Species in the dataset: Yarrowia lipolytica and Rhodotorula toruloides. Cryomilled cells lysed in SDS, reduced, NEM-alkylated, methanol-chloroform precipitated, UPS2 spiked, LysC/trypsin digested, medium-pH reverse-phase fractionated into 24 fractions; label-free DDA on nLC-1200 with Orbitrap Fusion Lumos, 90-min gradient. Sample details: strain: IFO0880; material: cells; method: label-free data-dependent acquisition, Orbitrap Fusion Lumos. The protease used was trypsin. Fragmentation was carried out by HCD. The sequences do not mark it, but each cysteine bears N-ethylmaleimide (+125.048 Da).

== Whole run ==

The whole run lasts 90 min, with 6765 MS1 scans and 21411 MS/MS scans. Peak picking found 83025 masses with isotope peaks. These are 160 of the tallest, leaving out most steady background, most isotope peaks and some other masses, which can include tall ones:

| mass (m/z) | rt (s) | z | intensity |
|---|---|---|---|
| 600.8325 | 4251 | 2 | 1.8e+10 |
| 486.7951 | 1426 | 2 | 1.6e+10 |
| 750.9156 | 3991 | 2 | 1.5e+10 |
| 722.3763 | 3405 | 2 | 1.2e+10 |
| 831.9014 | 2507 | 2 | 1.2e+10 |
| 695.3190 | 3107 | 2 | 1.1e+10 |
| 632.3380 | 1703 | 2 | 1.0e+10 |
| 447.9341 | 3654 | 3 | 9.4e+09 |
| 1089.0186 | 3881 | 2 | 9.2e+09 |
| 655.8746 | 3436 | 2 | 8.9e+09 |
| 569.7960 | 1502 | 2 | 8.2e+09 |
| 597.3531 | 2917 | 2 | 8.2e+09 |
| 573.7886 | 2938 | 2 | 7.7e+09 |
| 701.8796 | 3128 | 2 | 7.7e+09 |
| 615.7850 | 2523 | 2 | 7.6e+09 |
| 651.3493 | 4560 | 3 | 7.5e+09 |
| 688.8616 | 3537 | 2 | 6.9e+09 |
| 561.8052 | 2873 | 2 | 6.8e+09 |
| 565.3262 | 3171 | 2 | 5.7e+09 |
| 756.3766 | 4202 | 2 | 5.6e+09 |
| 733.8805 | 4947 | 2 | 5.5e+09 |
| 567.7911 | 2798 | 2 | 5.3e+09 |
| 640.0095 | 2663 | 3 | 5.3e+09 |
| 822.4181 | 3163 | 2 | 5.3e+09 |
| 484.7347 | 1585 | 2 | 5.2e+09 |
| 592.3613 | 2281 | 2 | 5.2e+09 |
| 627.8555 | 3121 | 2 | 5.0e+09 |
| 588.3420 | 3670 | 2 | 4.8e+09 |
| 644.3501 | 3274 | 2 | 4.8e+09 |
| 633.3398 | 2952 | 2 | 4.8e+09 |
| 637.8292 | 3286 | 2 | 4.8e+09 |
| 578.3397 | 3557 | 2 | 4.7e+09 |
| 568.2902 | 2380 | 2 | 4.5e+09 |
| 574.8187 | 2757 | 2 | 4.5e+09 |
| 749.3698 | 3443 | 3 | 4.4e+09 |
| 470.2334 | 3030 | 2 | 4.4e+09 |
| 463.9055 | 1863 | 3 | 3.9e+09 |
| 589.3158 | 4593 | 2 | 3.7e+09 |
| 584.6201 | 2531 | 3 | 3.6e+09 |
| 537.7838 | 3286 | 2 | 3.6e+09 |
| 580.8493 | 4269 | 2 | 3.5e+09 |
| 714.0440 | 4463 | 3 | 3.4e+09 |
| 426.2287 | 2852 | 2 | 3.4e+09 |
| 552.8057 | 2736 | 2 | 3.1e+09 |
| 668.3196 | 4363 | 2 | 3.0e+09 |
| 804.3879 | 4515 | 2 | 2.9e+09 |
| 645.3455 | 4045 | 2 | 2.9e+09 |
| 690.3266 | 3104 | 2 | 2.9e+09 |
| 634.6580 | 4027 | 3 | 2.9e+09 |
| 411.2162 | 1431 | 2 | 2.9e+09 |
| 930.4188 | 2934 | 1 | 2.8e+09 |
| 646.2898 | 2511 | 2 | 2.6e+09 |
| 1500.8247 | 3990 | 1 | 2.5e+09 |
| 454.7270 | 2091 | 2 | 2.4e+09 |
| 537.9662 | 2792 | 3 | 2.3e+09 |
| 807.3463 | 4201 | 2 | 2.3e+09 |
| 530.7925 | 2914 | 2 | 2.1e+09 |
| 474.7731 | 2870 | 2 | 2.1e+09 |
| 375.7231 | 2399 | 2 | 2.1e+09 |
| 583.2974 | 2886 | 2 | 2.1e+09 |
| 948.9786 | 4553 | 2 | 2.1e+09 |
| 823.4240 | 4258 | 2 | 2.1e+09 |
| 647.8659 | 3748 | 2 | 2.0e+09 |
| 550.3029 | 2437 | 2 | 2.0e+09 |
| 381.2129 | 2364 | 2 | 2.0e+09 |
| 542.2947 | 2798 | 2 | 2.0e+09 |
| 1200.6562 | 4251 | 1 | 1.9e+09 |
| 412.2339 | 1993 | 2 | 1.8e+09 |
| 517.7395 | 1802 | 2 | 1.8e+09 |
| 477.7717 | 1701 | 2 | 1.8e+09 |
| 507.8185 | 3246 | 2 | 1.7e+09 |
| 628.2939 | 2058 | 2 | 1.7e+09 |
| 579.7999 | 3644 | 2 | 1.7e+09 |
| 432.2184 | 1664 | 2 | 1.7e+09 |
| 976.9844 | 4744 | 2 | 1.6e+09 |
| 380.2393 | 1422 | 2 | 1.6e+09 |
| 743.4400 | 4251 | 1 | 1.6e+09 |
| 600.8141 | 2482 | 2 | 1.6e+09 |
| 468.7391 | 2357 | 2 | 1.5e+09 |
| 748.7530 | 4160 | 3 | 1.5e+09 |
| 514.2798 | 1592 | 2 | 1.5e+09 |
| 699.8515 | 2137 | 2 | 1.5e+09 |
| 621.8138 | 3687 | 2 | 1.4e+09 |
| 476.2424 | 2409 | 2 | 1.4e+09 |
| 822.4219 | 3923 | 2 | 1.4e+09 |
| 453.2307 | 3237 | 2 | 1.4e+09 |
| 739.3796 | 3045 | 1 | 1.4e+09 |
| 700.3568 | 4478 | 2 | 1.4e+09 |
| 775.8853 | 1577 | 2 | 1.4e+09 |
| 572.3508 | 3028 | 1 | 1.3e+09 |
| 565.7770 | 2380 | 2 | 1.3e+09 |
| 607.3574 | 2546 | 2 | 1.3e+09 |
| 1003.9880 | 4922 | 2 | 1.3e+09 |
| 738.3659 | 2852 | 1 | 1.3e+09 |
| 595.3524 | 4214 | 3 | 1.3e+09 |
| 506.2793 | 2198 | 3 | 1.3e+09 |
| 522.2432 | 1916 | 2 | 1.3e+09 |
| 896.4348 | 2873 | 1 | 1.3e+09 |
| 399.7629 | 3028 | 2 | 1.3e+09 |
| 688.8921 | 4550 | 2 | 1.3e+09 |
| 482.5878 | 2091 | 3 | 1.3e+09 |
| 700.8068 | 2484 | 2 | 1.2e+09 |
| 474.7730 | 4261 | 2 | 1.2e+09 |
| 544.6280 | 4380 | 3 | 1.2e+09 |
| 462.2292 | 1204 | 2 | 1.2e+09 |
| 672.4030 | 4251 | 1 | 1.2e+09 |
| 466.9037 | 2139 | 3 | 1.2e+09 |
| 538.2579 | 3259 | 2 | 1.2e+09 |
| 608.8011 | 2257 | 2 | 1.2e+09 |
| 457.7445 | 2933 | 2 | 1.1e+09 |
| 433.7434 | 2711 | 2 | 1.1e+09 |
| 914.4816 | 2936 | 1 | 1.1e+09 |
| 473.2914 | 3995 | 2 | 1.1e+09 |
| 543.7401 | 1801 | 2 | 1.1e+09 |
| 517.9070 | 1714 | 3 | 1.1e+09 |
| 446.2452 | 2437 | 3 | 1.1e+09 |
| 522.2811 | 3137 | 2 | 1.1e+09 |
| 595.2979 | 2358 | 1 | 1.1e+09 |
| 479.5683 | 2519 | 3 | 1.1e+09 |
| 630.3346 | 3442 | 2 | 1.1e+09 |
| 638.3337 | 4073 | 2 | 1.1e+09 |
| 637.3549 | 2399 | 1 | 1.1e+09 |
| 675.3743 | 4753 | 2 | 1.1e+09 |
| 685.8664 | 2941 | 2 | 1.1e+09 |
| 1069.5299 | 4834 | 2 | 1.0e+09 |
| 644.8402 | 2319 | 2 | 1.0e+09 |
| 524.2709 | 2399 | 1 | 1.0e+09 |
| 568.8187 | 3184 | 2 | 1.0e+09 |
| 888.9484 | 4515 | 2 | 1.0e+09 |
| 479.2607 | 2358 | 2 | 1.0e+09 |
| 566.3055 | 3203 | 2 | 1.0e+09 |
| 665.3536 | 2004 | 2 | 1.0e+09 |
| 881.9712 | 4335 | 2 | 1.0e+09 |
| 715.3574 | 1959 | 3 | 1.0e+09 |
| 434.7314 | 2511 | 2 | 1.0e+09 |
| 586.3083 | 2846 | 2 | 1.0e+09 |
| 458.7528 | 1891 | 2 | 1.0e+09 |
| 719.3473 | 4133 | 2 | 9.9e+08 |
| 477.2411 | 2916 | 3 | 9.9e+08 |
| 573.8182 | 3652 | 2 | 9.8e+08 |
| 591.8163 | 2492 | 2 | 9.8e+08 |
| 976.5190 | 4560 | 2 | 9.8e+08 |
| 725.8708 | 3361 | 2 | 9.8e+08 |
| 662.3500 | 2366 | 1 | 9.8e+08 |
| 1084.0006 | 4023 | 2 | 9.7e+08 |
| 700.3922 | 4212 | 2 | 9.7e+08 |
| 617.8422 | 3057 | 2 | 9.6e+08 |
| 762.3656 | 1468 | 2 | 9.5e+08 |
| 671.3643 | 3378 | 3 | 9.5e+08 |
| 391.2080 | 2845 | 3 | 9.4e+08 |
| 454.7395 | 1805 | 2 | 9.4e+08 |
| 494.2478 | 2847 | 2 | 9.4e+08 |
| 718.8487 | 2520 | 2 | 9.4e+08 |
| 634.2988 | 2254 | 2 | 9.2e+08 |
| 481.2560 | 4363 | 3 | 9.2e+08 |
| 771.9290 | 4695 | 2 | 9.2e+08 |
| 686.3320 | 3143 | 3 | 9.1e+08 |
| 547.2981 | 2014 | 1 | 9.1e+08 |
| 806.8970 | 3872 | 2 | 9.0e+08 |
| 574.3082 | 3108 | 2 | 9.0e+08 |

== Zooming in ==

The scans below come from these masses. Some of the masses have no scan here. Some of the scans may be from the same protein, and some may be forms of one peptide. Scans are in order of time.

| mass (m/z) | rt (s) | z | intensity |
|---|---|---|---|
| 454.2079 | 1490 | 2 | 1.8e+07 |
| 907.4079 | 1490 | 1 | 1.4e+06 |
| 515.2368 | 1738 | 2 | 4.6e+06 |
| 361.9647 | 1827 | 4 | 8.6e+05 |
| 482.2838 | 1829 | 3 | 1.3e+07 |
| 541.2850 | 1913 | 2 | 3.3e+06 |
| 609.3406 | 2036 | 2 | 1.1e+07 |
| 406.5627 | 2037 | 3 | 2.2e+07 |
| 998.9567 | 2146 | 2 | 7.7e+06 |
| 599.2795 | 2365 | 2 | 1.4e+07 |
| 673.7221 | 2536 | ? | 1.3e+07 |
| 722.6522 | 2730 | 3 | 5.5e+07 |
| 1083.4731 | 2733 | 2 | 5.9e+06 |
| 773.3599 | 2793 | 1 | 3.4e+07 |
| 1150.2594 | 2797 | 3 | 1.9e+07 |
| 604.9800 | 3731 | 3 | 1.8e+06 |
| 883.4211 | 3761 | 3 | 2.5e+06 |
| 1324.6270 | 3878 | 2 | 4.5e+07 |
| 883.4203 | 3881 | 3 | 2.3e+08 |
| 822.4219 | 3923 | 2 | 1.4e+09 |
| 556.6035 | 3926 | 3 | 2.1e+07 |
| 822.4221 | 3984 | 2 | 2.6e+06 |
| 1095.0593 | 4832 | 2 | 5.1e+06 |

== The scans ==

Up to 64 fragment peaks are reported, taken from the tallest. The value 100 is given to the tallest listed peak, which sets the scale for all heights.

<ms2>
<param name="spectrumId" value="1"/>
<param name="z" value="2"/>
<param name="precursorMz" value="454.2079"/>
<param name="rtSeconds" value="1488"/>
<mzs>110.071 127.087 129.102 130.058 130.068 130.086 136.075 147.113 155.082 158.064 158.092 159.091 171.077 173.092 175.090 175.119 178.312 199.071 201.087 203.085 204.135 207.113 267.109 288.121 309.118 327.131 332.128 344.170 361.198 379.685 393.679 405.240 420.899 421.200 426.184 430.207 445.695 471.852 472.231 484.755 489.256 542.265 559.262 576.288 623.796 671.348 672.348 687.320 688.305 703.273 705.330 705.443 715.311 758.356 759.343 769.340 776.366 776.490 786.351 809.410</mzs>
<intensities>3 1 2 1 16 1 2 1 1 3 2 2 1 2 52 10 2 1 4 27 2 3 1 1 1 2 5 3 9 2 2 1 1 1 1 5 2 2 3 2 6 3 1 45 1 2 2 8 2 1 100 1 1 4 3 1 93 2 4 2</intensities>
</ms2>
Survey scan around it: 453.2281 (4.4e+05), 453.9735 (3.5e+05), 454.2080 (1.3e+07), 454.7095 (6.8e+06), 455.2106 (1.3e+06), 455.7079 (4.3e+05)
Assignment: MAESQWR
Certainty: 99%
Protein: Sulfide:quinone oxidoreductase, mitochondrial (AAT19DRAFT_13564, A0A2T0ABX1)
Annotated peaks: 175.12: y1 | 361.20: y2 | 489.26: y3 | 576.29: y4 | 705.33: y5 | 776.37: y6 | 203.09: b2 | 332.13: b3 | 158.09: y1-NH3 | 344.17: y2-NH3 | 472.23: y3-NH3 | 559.26: y4-NH3 | 687.32: y5-H2O | 688.31: y5-NH3 | 758.36: y6-H2O | 759.34: y6-NH3 | 379.69: y6-H2O++ | 175.09: a2 | 445.70: parent-NH3++ | 173.09: int(AE-CO) | 201.09: int(AE) | 288.12: int(AES) | 159.09: imm W

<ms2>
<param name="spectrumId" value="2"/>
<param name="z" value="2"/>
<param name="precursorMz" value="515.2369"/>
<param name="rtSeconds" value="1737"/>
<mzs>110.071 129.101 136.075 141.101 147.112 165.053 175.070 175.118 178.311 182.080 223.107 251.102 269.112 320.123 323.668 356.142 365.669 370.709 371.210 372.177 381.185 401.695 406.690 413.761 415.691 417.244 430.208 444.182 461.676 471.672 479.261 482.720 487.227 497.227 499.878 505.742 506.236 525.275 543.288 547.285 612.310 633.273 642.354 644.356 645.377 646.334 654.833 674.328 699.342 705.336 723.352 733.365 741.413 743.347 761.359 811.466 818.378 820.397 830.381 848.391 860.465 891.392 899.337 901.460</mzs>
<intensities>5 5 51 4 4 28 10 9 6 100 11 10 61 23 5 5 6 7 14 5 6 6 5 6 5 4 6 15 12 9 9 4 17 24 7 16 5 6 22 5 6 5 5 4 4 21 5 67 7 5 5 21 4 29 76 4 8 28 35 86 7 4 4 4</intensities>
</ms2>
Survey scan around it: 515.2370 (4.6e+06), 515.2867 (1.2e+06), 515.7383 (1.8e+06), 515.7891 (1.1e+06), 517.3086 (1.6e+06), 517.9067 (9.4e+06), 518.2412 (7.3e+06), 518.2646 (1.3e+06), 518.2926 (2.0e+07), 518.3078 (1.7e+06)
Assignment: VWGSPFSSY
Certainty: 90%
Protein: FGENESH: predicted gene_9.72 protein (FGENESH: predicted gene_9.72, A0A0K3CKB1)
Annotated peaks: 182.08: y1 | 269.11: y2 | 356.14: y3 | 430.21: b4 | 674.33: b6 | 761.36: b7 | 848.39: b8 | 251.10: y2-H2O | 743.35: b7-H2O | 830.38: b8-H2O | 646.33: a6 | 733.37: a7 | 820.40: a8 | 175.07: int(SS) | 136.08: imm Y

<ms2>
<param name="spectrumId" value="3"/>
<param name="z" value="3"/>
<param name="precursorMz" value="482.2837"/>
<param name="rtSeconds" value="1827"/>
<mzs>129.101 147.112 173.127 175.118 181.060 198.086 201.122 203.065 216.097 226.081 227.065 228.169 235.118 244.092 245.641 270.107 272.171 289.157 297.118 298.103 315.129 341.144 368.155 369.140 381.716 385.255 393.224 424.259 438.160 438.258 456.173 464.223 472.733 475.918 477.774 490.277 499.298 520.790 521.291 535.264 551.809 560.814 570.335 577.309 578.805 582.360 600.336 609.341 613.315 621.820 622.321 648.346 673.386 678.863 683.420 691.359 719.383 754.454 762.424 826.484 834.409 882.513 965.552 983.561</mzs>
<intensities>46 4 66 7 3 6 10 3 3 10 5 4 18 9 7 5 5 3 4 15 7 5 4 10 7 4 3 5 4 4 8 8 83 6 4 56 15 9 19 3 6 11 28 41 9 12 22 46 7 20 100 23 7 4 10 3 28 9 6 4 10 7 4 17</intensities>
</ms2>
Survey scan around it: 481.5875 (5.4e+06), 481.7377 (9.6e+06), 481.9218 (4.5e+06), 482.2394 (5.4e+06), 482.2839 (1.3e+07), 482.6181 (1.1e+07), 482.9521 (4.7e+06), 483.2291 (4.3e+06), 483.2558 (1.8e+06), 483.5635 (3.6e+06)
Assignment: VKPHTQALANLPR
Certainty: 99%
Protein: Complex 1 LYR protein domain-containing protein (FGENESH: predicted gene_8.187, A0A0K3CMS8)
Annotated peaks: 175.12: y1 | 272.17: y2 | 385.26: y3 | 499.30: y4 | 570.34: y5 | 683.42: y6 | 754.45: y7 | 882.51: y8 | 983.56: y9 | 560.81: y10++ | 609.34: y11++ | 673.39: y12++ | 228.17: b2 | 762.42: b7 | 381.72: b7++ | 438.26: b8++ | 965.55: y9-H2O | 551.81: y10-H2O++ | 600.34: y11-H2O++ | 464.22: int(PHTQ) | 535.26: int(PHTQA) | 648.35: int(PHTQAL)

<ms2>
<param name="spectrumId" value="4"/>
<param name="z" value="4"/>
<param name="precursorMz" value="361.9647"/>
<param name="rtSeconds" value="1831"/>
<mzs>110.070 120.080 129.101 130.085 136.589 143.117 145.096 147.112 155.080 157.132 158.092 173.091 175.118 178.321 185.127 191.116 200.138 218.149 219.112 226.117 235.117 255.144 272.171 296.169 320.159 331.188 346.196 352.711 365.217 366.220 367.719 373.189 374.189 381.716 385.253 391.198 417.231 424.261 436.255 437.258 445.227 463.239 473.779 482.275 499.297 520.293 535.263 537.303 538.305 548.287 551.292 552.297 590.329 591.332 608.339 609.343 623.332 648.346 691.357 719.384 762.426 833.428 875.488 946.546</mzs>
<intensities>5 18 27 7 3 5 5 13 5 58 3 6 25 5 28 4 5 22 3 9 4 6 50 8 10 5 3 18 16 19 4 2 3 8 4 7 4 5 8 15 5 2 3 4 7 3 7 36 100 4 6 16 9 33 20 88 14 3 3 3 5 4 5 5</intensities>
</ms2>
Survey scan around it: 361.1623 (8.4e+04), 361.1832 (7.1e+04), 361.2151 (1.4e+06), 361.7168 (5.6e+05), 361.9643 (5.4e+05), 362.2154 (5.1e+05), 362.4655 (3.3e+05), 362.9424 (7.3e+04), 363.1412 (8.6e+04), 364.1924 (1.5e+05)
Same neutral mass as scan 3, in a different charge state and at about the same time. Shared peaks include that scan's b7, b7++, y1, y2, y3, y4 and y11++.
Assignment: VKPHTQALANLPR
Certainty: 99%
Protein: Complex 1 LYR protein domain-containing protein (FGENESH: predicted gene_8.187, A0A0K3CMS8)
Annotated peaks: 175.12: y1 | 272.17: y2 | 136.59: y2++ | 385.25: y3 | 499.30: y4 | 609.34: y11++ | 346.20: b6++ | 762.43: b7 | 381.72: b7++ | 946.55: b9 | 473.78: b9++ | 158.09: y1-NH3 | 255.14: y2-NH3 | 482.28: y4-NH3 | 552.30: y10-NH3++ | 535.26: int(PHTQA) | 648.35: int(PHTQAL) | 110.07: imm H
Likely also present: LATAFAK, 2+, precursor 361.22. Ions: 147.11: y1 | 185.13: b2 | 218.15: y2 | 365.22: y3 | 436.26: y4 | 537.30: y5 | 608.34: y6

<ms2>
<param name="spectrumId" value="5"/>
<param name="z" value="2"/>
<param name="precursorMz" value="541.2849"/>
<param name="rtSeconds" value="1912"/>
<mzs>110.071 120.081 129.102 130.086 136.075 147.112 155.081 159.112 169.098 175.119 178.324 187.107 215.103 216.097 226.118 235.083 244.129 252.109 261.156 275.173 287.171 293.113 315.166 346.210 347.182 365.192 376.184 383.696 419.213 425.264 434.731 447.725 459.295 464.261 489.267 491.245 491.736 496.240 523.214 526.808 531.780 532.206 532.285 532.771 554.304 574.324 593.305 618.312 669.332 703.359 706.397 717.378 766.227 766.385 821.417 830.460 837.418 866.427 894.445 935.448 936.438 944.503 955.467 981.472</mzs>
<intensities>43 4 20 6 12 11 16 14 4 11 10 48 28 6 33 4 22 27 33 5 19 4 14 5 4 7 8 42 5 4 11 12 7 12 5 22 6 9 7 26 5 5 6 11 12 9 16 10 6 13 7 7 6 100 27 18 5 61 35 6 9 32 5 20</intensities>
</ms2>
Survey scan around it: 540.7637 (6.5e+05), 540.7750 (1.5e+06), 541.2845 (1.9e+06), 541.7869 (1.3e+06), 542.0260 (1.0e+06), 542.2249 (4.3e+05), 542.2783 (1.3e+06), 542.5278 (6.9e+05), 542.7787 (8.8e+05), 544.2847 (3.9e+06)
Assignment: HNLVEIDNK
Certainty: 99%
Protein: Sulfide:quinone oxidoreductase, mitochondrial (AAT19DRAFT_13564, A0A2T0ABX1)
Annotated peaks: 147.11: y1 | 261.16: y2 | 376.18: y3 | 489.27: y4 | 618.31: y5 | 717.38: y6 | 830.46: y7 | 944.50: y8 | 252.11: b2 | 365.19: b3 | 464.26: b4 | 593.31: b5 | 706.40: b6 | 821.42: b7 | 935.45: b8 | 129.10: y1-H2O | 130.09: y1-NH3 | 244.13: y2-NH3 | 235.08: b2-NH3 | 347.18: b3-H2O | 532.29: parent-H2O++ | 532.77: parent-NH3++ | 110.07: imm H

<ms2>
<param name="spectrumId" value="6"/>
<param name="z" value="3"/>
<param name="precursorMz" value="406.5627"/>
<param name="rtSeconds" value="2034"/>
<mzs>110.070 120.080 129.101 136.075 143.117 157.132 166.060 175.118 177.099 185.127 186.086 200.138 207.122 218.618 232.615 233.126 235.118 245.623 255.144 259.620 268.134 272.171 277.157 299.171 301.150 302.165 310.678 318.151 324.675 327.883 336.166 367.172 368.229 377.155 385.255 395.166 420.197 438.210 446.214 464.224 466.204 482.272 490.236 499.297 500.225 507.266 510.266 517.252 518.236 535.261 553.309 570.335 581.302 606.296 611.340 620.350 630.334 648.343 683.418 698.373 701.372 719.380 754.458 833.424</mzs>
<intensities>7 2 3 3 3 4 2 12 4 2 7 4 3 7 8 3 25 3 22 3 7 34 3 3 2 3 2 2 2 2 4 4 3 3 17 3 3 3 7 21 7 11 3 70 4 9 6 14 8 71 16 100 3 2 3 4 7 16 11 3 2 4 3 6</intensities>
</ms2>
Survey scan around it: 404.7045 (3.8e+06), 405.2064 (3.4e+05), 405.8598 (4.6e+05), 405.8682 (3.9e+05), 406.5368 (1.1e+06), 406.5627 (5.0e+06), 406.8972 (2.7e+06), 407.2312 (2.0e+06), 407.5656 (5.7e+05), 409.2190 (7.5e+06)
Against scan 3, this peptide measures about 227.16 Da lighter. The peaks in common include that scan's y1, y2, y3, y4, y5, y6 and y7. Moved by the same mass, divided by the ion's charge: scan 3's b7 to 535.26 (b5 here), b7++ to 268.13 (b5++ here), b8++ to 324.68 (b6++ here).
Assignment: PHTQALANLPR
Certainty: 98%
Protein: Complex 1 LYR protein domain-containing protein (FGENESH: predicted gene_8.187, A0A0K3CMS8)
Annotated peaks: 175.12: y1 | 272.17: y2 | 385.26: y3 | 499.30: y4 | 570.34: y5 | 683.42: y6 | 754.46: y7 | 235.12: b2 | 336.17: b3 | 464.22: b4 | 232.62: b4++ | 535.26: b5 | 268.13: b5++ | 648.34: b6 | 324.68: b6++ | 719.38: b7 | 833.42: b8 | 255.14: y2-NH3 | 368.23: y3-NH3 | 482.27: y4-NH3 | 553.31: y5-NH3 | 277.16: y5-NH3++ | 318.15: b3-H2O | 446.21: b4-H2O | 517.25: b5-H2O | 518.24: b5-NH3 | 259.62: b5-NH3++ | 630.33: b6-H2O | 701.37: b7-H2O | 207.12: a2 | 507.27: a5 | 620.35: a6 | 157.13: int(AL-CO) | 185.13: int(AL) | 186.09: int(AN) | 299.17: int(LAN) | 301.15: int(TQA) | 367.17: int(HTQ) | 438.21: int(HTQA) | 110.07: imm H

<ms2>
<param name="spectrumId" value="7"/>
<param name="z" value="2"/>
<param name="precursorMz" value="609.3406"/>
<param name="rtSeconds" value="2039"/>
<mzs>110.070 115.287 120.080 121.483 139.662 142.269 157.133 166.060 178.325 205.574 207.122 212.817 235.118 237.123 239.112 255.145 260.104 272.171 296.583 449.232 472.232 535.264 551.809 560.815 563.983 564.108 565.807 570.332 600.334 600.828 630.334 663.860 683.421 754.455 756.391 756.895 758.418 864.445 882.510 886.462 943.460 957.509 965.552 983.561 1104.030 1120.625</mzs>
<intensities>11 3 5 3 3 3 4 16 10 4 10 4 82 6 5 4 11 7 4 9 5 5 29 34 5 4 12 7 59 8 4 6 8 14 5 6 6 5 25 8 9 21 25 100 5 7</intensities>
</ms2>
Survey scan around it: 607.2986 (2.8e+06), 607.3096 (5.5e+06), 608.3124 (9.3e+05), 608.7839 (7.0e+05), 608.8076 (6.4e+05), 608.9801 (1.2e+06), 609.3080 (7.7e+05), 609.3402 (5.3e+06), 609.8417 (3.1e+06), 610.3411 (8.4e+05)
The same neutral mass as scan 6, at another charge and at about the same time. Shared peaks include scan 6's b2, b5, y2, y5, y6 and y7.
Assignment: PHTQALANLPR
Certainty: 99%
Protein: Complex 1 LYR protein domain-containing protein (FGENESH: predicted gene_8.187, A0A0K3CMS8)
Annotated peaks: 272.17: y2 | 570.33: y5 | 683.42: y6 | 754.46: y7 | 882.51: y8 | 983.56: y9 | 1120.63: y10 | 560.82: y10++ | 235.12: b2 | 535.26: b5 | 255.15: y2-NH3 | 965.55: y9-H2O | 551.81: y10-H2O++ | 630.33: b6-H2O | 207.12: a2 | 600.33: parent-H2O++ | 600.83: parent-NH3++ | 239.11: int(HT) | 110.07: imm H

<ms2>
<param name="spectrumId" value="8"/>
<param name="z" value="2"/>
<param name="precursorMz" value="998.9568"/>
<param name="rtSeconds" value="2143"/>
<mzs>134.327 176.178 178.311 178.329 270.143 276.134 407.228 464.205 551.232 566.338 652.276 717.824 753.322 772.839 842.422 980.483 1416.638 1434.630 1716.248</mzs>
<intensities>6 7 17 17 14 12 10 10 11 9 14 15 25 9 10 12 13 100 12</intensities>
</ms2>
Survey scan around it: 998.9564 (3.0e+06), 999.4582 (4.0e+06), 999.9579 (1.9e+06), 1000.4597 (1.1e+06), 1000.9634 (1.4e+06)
Assignment: VSTFQPDQNQVTTSDDSK
Certainty: 90%
Protein: Sulfide:quinone oxidoreductase, mitochondrial (AAT19DRAFT_13564, A0A2T0ABX1)
Annotated peaks: 464.21: y4 | 551.23: y5 | 652.28: y6 | 753.32: y7 | 1434.63: y13 | 717.82: y13++ | 1416.64: y13-H2O | 772.84: y14-H2O++ | 270.14: b3-H2O | 276.13: int(FQ)

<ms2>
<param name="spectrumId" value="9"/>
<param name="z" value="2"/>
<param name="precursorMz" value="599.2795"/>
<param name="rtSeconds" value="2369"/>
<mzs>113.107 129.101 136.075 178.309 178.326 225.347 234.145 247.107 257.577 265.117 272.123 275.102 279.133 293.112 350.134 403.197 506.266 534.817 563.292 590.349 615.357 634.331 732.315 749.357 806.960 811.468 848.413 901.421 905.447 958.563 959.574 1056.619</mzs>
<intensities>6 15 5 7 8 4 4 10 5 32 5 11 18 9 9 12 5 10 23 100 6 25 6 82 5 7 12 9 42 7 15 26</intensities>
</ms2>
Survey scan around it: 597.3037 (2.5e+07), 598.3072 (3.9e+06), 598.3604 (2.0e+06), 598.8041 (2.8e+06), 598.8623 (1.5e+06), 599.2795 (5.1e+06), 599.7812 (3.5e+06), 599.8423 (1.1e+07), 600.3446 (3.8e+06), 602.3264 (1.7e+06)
Assignment: EYGVDAGRAPY
Certainty: 99%
Protein: Transcription initiation factor TFIID subunit 10 (FGENESH: predicted gene_1.245, A0A0K3C483)
Annotated peaks: 279.13: y2 | 506.27: y4 | 563.29: y5 | 634.33: y6 | 749.36: y7 | 905.45: y9 | 293.11: b2 | 350.13: b3 | 275.10: b2-H2O | 901.42: b9-H2O | 265.12: a2 | 272.12: int(GVD) | 136.08: imm Y

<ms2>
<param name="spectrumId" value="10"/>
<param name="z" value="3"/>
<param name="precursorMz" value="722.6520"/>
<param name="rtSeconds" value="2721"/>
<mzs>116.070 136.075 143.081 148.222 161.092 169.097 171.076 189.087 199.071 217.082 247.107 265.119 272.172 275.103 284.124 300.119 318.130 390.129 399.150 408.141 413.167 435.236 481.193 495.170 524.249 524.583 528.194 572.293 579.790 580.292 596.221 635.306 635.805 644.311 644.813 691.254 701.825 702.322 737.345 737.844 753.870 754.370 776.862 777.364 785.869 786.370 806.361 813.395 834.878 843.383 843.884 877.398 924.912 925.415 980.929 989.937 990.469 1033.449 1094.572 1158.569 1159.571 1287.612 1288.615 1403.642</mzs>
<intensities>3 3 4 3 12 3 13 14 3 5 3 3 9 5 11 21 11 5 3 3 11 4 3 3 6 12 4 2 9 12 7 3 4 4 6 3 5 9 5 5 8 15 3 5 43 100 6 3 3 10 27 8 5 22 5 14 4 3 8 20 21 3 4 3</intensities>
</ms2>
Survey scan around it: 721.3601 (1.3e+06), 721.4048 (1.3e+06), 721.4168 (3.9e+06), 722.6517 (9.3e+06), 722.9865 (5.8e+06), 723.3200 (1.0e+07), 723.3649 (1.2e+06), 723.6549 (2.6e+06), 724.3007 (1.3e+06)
Assignment: TSEYDPADEPALASM(ox)HYPR
Certainty: 99%
Protein: BY PROTMAP: gi|472588555|gb|EMS26027.1| NADH dehydrogenase (Ubiquinone) 1 beta subcomplex 8 [Rhodosporidium toruloides NP11] gi|647396344|emb|CDR38440.1| RHTO0S03e09538g1_1 [Rhodosporidium toruloides] (FGENESH: predicted gene_1.478, A0A0K3C7I1)
Annotated peaks: 272.17: y2 | 435.24: y3 | 572.29: y4 | 806.36: y6 | 877.40: y7 | 1158.57: y10 | 579.79: y10++ | 1287.61: y11 | 644.31: y11++ | 701.83: y12++ | 737.35: y13++ | 785.87: y14++ | 843.38: y15++ | 924.91: y16++ | 189.09: b2 | 318.13: b3 | 481.19: b4 | 596.22: b5 | 813.40: y7-CH4SO | 1094.57: y10-CH4SO | 635.31: y11-H2O++ | 753.87: y14-CH4SO++ | 776.86: y14-H2O++ | 980.93: y17-NH3++ | 171.08: b2-H2O | 300.12: b3-H2O | 161.09: a2 | 169.10: int(PA) | 199.07: int(SE-H2O) | 217.08: int(SE) | 284.12: int(DPA) | 390.13: int(EYD-H2O) | 399.15: int(DPAD) | 408.14: int(EYD) | 413.17: int(PADE) | 495.17: int(SEYD) | 136.08: imm Y | 580.29: y10++ M+1 | 635.81: y11-H2O++ M+1 | 737.84: y13++ M+1 | 777.36: y14-H2O++ M+1 | 1159.57: y10 M+1 | 1288.62: y11 M+1

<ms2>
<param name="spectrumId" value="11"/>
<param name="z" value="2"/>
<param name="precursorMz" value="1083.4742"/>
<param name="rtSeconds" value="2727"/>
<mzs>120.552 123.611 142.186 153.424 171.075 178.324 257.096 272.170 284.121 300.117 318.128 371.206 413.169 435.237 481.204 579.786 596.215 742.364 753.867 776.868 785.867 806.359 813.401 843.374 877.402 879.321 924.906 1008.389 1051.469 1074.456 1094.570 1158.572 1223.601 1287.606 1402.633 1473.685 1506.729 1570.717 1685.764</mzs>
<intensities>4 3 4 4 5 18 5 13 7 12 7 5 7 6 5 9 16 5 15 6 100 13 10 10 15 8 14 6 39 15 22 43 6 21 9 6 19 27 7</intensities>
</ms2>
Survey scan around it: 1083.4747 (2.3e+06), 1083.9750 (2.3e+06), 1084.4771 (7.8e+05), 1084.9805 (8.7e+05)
The same neutral mass as scan 10, in a different charge state and at about the same time. Shared peaks include scan 10's y6, y7, y10, y10++, y11, y14++, y15++ and y16++.
Assignment: TSEYDPADEPALASM(ox)HYPR
Certainty: 99%
Protein: BY PROTMAP: gi|472588555|gb|EMS26027.1| NADH dehydrogenase (Ubiquinone) 1 beta subcomplex 8 [Rhodosporidium toruloides NP11] gi|647396344|emb|CDR38440.1| RHTO0S03e09538g1_1 [Rhodosporidium toruloides] (FGENESH: predicted gene_1.478, A0A0K3C7I1)
Annotated peaks: 272.17: y2 | 435.24: y3 | 806.36: y6 | 877.40: y7 | 1158.57: y10 | 579.79: y10++ | 1287.61: y11 | 1402.63: y12 | 1473.69: y13 | 1570.72: y14 | 785.87: y14++ | 1685.76: y15 | 843.37: y15++ | 924.91: y16++ | 318.13: b3 | 596.22: b5 | 879.32: b8 | 1008.39: b9 | 1094.57: y10-CH4SO | 1223.60: y11-CH4SO | 1506.73: y14-CH4SO | 753.87: y14-CH4SO++ | 776.87: y14-H2O++ | 171.08: b2-H2O | 300.12: b3-H2O | 1051.47: parent-CH4SO++ | 1074.46: parent-H2O++ | 284.12: int(DPA)

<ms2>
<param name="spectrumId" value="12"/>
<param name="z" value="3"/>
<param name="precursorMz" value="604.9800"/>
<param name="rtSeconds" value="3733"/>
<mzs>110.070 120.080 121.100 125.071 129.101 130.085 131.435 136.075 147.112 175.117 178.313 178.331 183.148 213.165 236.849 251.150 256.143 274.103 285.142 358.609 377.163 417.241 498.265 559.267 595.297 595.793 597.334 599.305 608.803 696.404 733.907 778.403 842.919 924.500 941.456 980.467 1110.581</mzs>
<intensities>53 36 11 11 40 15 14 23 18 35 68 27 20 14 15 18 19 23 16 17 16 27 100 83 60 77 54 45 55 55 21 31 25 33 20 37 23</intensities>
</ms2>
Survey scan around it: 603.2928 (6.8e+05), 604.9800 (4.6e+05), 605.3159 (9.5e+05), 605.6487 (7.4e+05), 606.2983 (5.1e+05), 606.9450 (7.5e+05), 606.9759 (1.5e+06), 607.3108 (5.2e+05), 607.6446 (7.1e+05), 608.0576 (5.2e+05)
Assignment: KEEEFGFLHVVPPQ(deam)R
Certainty: 95%
Protein: Sulfide:quinone oxidoreductase, mitochondrial (AAT19DRAFT_13564, A0A2T0ABX1)
Annotated peaks: 175.12: y1 | 498.27: y4 | 597.33: y5 | 696.40: y6 | 417.24: y7++ | 778.40: y13++ | 842.92: y14++ | 980.47: b8 | 559.27: b9++ | 608.80: b10++ | 599.31: parent-NH3+++ | 251.15: int(LH) | 110.07: imm H | 120.08: imm F

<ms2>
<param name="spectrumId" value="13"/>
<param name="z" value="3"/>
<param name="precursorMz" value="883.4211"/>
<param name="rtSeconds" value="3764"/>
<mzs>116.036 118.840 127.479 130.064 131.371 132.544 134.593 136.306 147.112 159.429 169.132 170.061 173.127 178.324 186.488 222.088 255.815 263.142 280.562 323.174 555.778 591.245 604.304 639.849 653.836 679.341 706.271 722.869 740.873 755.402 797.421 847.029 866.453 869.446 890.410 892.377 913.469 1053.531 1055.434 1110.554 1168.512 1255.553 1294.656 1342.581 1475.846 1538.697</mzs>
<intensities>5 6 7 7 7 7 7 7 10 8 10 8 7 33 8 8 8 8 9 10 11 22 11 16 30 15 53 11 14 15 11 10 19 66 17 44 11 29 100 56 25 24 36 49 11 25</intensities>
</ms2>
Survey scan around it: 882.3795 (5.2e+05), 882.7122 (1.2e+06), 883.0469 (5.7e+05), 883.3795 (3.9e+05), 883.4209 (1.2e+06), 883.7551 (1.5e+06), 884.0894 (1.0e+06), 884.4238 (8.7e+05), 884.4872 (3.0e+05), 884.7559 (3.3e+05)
Assignment: GLREGLENPSGPVSSIYSVDSCEK
Certainty: 99%
Protein: Sulfide:quinone oxidoreductase, mitochondrial (AAT19DRAFT_13564, A0A2T0ABX1)
Annotated peaks: 147.11: y1 | 591.25: y4 | 706.27: y5 | 892.38: y7 | 1055.43: y8 | 1168.51: y9 | 1255.55: y10 | 1342.58: y11 | 1538.70: y13 | 890.41: y16++ | 755.40: b7 | 869.45: b8 | 1053.53: b10 | 1110.55: b11 | 555.78: b11++ | 604.30: b12++ | 653.84: b13++ | 740.87: b15++ | 797.42: b16++

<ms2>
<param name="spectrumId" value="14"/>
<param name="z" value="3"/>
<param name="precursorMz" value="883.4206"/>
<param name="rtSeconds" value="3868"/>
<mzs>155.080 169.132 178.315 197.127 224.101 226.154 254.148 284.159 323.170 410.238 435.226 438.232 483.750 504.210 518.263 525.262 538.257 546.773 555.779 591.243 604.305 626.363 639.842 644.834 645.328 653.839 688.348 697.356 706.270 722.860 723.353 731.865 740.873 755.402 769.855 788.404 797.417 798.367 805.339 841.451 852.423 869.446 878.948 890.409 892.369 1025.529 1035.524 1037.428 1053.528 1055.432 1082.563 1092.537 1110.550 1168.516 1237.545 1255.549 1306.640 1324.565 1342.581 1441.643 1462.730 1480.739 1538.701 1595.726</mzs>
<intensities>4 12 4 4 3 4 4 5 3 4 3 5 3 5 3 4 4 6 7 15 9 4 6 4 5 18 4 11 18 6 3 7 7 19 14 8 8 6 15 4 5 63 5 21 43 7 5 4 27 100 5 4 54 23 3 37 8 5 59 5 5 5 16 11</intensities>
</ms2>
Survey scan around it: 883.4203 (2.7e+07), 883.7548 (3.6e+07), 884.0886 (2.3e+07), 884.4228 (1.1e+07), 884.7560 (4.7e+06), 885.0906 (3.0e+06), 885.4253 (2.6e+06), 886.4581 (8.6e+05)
The same precursor as scan 13, but 2 min later. Shared peaks include scan 13's y5, y7, y8, y9, y10, y11, y13 and y16++.
Assignment: GLREGLENPSGPVSSIYSVDSCEK
Certainty: 99%
Protein: Sulfide:quinone oxidoreductase, mitochondrial (AAT19DRAFT_13564, A0A2T0ABX1)
Annotated peaks: 504.21: y3 | 591.24: y4 | 706.27: y5 | 805.34: y6 | 892.37: y7 | 1055.43: y8 | 1168.52: y9 | 1255.55: y10 | 1342.58: y11 | 1441.64: y12 | 1538.70: y13 | 769.86: y13++ | 1595.73: y14 | 798.37: y14++ | 890.41: y16++ | 626.36: b6 | 755.40: b7 | 869.45: b8 | 435.23: b8++ | 483.75: b9++ | 1053.53: b10 | 1110.55: b11 | 555.78: b11++ | 604.31: b12++ | 653.84: b13++ | 697.36: b14++ | 1480.74: b15 | 740.87: b15++ | 797.42: b16++ | 878.95: b17++ | 1037.43: y8-H2O | 1237.55: y10-H2O | 1324.57: y11-H2O | 852.42: b8-NH3 | 1035.52: b10-H2O | 518.26: b10-H2O++ | 1092.54: b11-H2O | 546.77: b11-H2O++ | 644.83: b13-H2O++ | 645.33: b13-NH3++ | 688.35: b14-H2O++ | 1462.73: b15-H2O | 731.87: b15-H2O++ | 788.40: b16-H2O++ | 841.45: a8 | 1025.53: a10 | 1082.56: a11 | 155.08: int(GP) | 169.13: int(PV-CO) | 197.13: int(PV) | 254.15: int(GPV) | 284.16: int(PVS) | 438.23: int(PSGPV) | 525.26: int(PSGPVS)

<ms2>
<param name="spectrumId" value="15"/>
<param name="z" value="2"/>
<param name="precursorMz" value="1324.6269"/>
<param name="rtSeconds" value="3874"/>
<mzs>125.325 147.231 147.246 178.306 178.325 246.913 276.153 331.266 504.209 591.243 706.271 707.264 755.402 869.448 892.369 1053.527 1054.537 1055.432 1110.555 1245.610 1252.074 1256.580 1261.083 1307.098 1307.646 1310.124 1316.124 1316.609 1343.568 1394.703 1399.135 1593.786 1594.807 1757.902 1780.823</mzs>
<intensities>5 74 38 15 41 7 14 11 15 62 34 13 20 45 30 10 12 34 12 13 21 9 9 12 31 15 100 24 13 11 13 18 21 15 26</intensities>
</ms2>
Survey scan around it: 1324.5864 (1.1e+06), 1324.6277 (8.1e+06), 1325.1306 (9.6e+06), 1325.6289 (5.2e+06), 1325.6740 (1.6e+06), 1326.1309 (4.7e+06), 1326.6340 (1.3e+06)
The same neutral mass as scan 14, at another charge and at about the same time. Recurring here: scan 14's b8, b10, b11, y3, y4, y5, y7 and y8.
Assignment: GLREGLENPSGPVSSIYSVDSCEK
Certainty: 90%
Protein: Sulfide:quinone oxidoreductase, mitochondrial (AAT19DRAFT_13564, A0A2T0ABX1)
Annotated peaks: 276.15: y2 | 504.21: y3 | 591.24: y4 | 706.27: y5 | 892.37: y7 | 1055.43: y8 | 755.40: b7 | 869.45: b8 | 1053.53: b10 | 1110.56: b11 | 1316.12: parent-NH3++ | 1054.54: b10 M+1

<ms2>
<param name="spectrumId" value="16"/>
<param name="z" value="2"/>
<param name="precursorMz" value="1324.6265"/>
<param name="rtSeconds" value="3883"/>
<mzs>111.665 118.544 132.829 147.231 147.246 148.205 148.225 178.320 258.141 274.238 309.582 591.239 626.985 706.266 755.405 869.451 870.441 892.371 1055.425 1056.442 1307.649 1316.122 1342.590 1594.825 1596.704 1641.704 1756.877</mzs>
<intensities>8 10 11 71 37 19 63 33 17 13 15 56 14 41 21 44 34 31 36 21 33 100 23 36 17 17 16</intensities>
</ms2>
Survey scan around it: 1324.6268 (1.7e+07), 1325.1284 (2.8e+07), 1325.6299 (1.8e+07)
The same precursor as scan 15 and at about the same time. Recurring here: that scan's b7, b8, y4, y5, y7 and y8.
Assignment: GLREGLENPSGPVSSIYSVDSCEK
Certainty: 90%
Protein: Sulfide:quinone oxidoreductase, mitochondrial (AAT19DRAFT_13564, A0A2T0ABX1)
Annotated peaks: 591.24: y4 | 706.27: y5 | 892.37: y7 | 1055.43: y8 | 1342.59: y11 | 755.41: b7 | 869.45: b8 | 1756.88: b17 | 258.14: y2-H2O | 870.44: b17-NH3++ | 1316.12: parent-NH3++

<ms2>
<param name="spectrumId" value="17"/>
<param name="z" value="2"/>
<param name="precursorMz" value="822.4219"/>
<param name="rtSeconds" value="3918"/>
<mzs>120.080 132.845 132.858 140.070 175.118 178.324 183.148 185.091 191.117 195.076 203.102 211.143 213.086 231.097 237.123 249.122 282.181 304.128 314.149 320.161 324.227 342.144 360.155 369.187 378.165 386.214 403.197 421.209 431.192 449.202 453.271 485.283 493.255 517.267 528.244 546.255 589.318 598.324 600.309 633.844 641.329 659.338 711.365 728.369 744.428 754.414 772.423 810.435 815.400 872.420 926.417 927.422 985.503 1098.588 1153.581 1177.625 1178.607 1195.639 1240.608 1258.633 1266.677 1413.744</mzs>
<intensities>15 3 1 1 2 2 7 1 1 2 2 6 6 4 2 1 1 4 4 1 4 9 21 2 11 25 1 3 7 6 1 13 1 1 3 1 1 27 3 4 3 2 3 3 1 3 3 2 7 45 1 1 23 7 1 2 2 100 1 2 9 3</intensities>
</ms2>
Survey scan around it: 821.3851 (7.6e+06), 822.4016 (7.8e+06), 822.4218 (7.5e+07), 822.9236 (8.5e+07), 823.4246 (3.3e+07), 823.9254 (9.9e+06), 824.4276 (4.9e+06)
Assignment: ETFAPLLGSQDVPNR
Certainty: 65%
Competing matches: ETFAPILGSQDVPNR, probability 35%
Mass alone cannot separate the I and L versions.
Protein: Sulfide:quinone oxidoreductase, mitochondrial (AAT19DRAFT_13564, A0A2T0ABX1)
Annotated peaks for the first candidate: 175.12: y1 | 386.21: y3 | 485.28: y4 | 600.31: y5 | 728.37: y6 | 815.40: y7 | 872.42: y8 | 985.50: y9 | 493.26: y9++ | 1098.59: y10 | 1195.64: y11 | 598.32: y11++ | 1266.68: y12 | 633.84: y12++ | 1413.74: y13 | 231.10: b2 | 378.17: b3 | 449.20: b4 | 546.26: b5 | 659.34: b6 | 772.42: b7 | 1258.63: b12 | 369.19: y3-NH3 | 1177.63: y11-H2O | 1178.61: y11-NH3 | 589.32: y11-H2O++ | 213.09: b2-H2O | 360.16: b3-H2O | 431.19: b4-H2O | 528.24: b5-H2O | 641.33: b6-H2O | 754.41: b7-H2O | 1240.61: b12-H2O | 203.10: a2 | 421.21: a4 | 744.43: a7 | 183.15: int(PL-CO) | 211.14: int(PL) | 249.12: int(TF) | 282.18: int(APL) | 320.16: int(TFA) | 324.23: int(PLL) | 120.08: imm F

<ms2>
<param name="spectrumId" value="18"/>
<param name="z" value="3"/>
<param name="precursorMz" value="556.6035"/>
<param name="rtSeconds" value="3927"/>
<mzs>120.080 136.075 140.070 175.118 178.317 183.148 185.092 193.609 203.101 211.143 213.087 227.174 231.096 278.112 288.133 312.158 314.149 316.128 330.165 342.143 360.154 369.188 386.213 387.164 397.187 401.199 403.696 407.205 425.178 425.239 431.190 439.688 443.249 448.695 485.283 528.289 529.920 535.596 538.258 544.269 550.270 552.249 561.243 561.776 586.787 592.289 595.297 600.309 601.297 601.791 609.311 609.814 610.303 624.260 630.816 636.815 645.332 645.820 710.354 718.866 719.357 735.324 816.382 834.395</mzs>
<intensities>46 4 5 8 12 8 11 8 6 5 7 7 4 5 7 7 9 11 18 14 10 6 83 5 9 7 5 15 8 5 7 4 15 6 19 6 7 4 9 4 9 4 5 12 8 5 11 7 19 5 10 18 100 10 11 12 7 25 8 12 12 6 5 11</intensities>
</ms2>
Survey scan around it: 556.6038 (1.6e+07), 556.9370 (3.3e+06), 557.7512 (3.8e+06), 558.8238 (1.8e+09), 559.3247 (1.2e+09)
Assignment: ETFAPLLGSQDVPNR with an aluminium ion in place of three protons (+23.958 Da); the site is not settled
Certainty: 45%
Competing matches: ETFAPILGSQDVPNR with an aluminium ion in place of three protons (+23.958 Da) (unlocalised), probability 45%
Mass alone cannot separate the I and L versions.
Protein: Sulfide:quinone oxidoreductase, mitochondrial (AAT19DRAFT_13564, A0A2T0ABX1)
Annotated peaks for the first candidate: 175.12: y1 | 386.21: y3 | 193.61: y3++ | 485.28: y4 | 624.26: y5 | 448.70: y8++ | 561.78: y10++ | 610.30: y11++ | 645.82: y12++ | 719.36: y13++ | 231.10: b2 | 369.19: y3-NH3 | 439.69: y8-H2O++ | 601.30: y11-H2O++ | 601.79: y11-NH3++ | 636.82: y12-H2O++ | 710.35: y13-H2O++ | 213.09: b2-H2O | 360.15: b3-H2O | 431.19: b4-H2O | 203.10: a2 | 834.40: parent++ | 183.15: int(PL-CO) | 211.14: int(PL) | 227.17: int(LL) | 120.08: imm F

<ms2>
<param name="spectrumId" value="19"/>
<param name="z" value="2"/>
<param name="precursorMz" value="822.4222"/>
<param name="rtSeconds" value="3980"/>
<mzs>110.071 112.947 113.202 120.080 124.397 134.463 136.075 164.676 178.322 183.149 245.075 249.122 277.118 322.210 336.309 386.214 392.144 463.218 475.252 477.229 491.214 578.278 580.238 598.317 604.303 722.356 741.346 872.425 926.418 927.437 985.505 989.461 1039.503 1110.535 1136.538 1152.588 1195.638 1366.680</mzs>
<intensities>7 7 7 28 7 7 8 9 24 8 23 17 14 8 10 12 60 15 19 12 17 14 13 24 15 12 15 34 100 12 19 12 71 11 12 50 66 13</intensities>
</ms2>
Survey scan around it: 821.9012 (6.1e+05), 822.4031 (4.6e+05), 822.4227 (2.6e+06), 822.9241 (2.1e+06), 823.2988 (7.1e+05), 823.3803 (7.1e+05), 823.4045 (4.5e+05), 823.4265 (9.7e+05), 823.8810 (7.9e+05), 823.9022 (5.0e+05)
Assignment: ETFAPLLGSQDVPNR
Certainty: 60%
Competing matches: ETFAPILGSQDVPNR, probability 30%
Mass alone cannot separate the I and L versions.
Protein: Sulfide:quinone oxidoreductase, mitochondrial (AAT19DRAFT_13564, A0A2T0ABX1)
Annotated peaks for the first candidate: 386.21: y3 | 872.43: y8 | 985.51: y9 | 1195.64: y11 | 598.32: y11++ | 120.08: imm F

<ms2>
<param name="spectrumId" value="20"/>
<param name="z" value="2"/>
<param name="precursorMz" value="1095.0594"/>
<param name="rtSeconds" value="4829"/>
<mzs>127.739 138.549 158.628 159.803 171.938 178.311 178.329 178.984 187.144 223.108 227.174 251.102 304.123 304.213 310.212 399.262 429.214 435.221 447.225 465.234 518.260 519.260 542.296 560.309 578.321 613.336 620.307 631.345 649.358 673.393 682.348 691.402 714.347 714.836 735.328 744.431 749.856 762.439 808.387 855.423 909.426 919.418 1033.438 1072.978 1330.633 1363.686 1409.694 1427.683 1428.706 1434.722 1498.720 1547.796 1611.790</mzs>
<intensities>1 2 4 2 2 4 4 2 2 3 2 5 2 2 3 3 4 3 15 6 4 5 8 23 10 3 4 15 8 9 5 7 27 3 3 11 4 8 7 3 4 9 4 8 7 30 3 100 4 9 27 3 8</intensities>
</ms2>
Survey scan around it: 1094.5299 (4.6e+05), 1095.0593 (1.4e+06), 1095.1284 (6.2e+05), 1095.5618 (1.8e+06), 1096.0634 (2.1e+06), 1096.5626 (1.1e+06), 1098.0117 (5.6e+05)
Assignment: SYLTLIAPPLSNPSDTPAGM(ox)K
Certainty: 99%
Protein: Uncharacterized protein (Rt10032_c04g1941, A0A511KES8)
Annotated peaks: 519.26: y5 | 620.31: y6 | 735.33: y7 | 919.42: y9 | 1330.63: y13 | 1427.68: y14 | 714.35: y14++ | 1498.72: y15 | 749.86: y15++ | 1611.79: y16 | 251.10: b2 | 465.23: b4 | 578.32: b5 | 691.40: b6 | 762.44: b7 | 855.42: y9-CH4SO | 1363.69: y14-CH4SO | 682.35: y14-CH4SO++ | 1434.72: y15-CH4SO | 1547.80: y16-CH4SO | 447.23: b4-H2O | 560.31: b5-H2O | 673.39: b6-H2O | 744.43: b7-H2O | 223.11: a2 | 227.17: int(LI) | 399.26: int(TLIA)

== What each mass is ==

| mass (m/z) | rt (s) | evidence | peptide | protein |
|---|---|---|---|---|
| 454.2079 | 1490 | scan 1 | MAESQWR | Sulfide:quinone oxidoreductase, mitochondrial (A0A2T0ABX1) |
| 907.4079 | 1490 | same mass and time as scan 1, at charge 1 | MAESQWR | Sulfide:quinone oxidoreductase, mitochondrial (A0A2T0ABX1) |
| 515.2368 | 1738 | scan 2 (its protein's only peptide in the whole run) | VWGSPFSSY | FGENESH: predicted gene_9.72 protein (A0A0K3CKB1) (rests on one peptide) |
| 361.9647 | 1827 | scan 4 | VKPHTQALANLPR | Complex 1 LYR protein domain-containing protein (A0A0K3CMS8) |
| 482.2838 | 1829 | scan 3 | VKPHTQALANLPR | Complex 1 LYR protein domain-containing protein (A0A0K3CMS8) |
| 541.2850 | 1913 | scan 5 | HNLVEIDNK | Sulfide:quinone oxidoreductase, mitochondrial (A0A2T0ABX1) |
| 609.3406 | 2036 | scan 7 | PHTQALANLPR | Complex 1 LYR protein domain-containing protein (A0A0K3CMS8) |
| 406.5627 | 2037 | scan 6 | PHTQALANLPR | Complex 1 LYR protein domain-containing protein (A0A0K3CMS8) |
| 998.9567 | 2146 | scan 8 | VSTFQPDQNQVTTSDDSK | Sulfide:quinone oxidoreductase, mitochondrial (A0A2T0ABX1) |
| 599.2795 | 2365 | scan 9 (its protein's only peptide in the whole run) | EYGVDAGRAPY | Transcription initiation factor TFIID subunit 10 (A0A0K3C483) (rests on one peptide) |
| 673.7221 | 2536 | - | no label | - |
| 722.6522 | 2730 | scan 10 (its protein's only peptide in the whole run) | TSEYDPADEPALASM(ox)HYPR | BY PROTMAP: gi|472588555|gb|EMS26027.1| NADH dehydrogenase (Ubiquinone) 1 beta subcomplex 8 [Rhodosporidium toruloides NP11] gi|647396344|emb|CDR38440.1| RHTO0S03e09538g1_1 [Rhodosporidium toruloides] (A0A0K3C7I1) (rests on one peptide) |
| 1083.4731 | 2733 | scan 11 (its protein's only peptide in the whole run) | TSEYDPADEPALASM(ox)HYPR | BY PROTMAP: gi|472588555|gb|EMS26027.1| NADH dehydrogenase (Ubiquinone) 1 beta subcomplex 8 [Rhodosporidium toruloides NP11] gi|647396344|emb|CDR38440.1| RHTO0S03e09538g1_1 [Rhodosporidium toruloides] (A0A0K3C7I1) (rests on one peptide) |
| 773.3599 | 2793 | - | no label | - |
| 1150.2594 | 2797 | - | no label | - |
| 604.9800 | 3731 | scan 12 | KEEEFGFLHVVPPQ(deam)R | Sulfide:quinone oxidoreductase, mitochondrial (A0A2T0ABX1) |
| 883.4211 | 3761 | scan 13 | GLREGLENPSGPVSSIYSVDSCEK | Sulfide:quinone oxidoreductase, mitochondrial (A0A2T0ABX1) |
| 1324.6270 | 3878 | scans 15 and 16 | GLREGLENPSGPVSSIYSVDSCEK | Sulfide:quinone oxidoreductase, mitochondrial (A0A2T0ABX1) |
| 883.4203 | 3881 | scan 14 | GLREGLENPSGPVSSIYSVDSCEK | Sulfide:quinone oxidoreductase, mitochondrial (A0A2T0ABX1) |
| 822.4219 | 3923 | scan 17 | ETFAPLLGSQDVPNR (I or L uncertain) | Sulfide:quinone oxidoreductase, mitochondrial (A0A2T0ABX1) |
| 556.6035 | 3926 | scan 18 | ETFAPLLGSQDVPNR and an aluminium ion in place of three protons (+23.958 Da), position not fixed by the fragments (I or L uncertain) | Sulfide:quinone oxidoreductase, mitochondrial (A0A2T0ABX1) |
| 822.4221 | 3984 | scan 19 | ETFAPLLGSQDVPNR (I or L uncertain) | Sulfide:quinone oxidoreductase, mitochondrial (A0A2T0ABX1) |
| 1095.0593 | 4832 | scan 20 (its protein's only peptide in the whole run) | SYLTLIAPPLSNPSDTPAGM(ox)K | Uncharacterized protein (A0A511KES8) (rests on one peptide) |

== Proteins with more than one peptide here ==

- Scans 1, 5, 8, 12, 13, 14, 15, 16, 17, 18 and 19: 6 peptides of Sulfide:quinone oxidoreductase, mitochondrial (AAT19DRAFT_13564, A0A2T0ABX1). These scans cover residues 111-128, 149-172, 206-212, 256-264, 278-292 and 394-408 of its 450 residues.
- Scans 3, 4, 6 and 7: 2 peptides of Complex 1 LYR protein domain-containing protein (FGENESH: predicted gene_8.187, A0A0K3CMS8). These scans cover residues 2-14 of its 184 residues.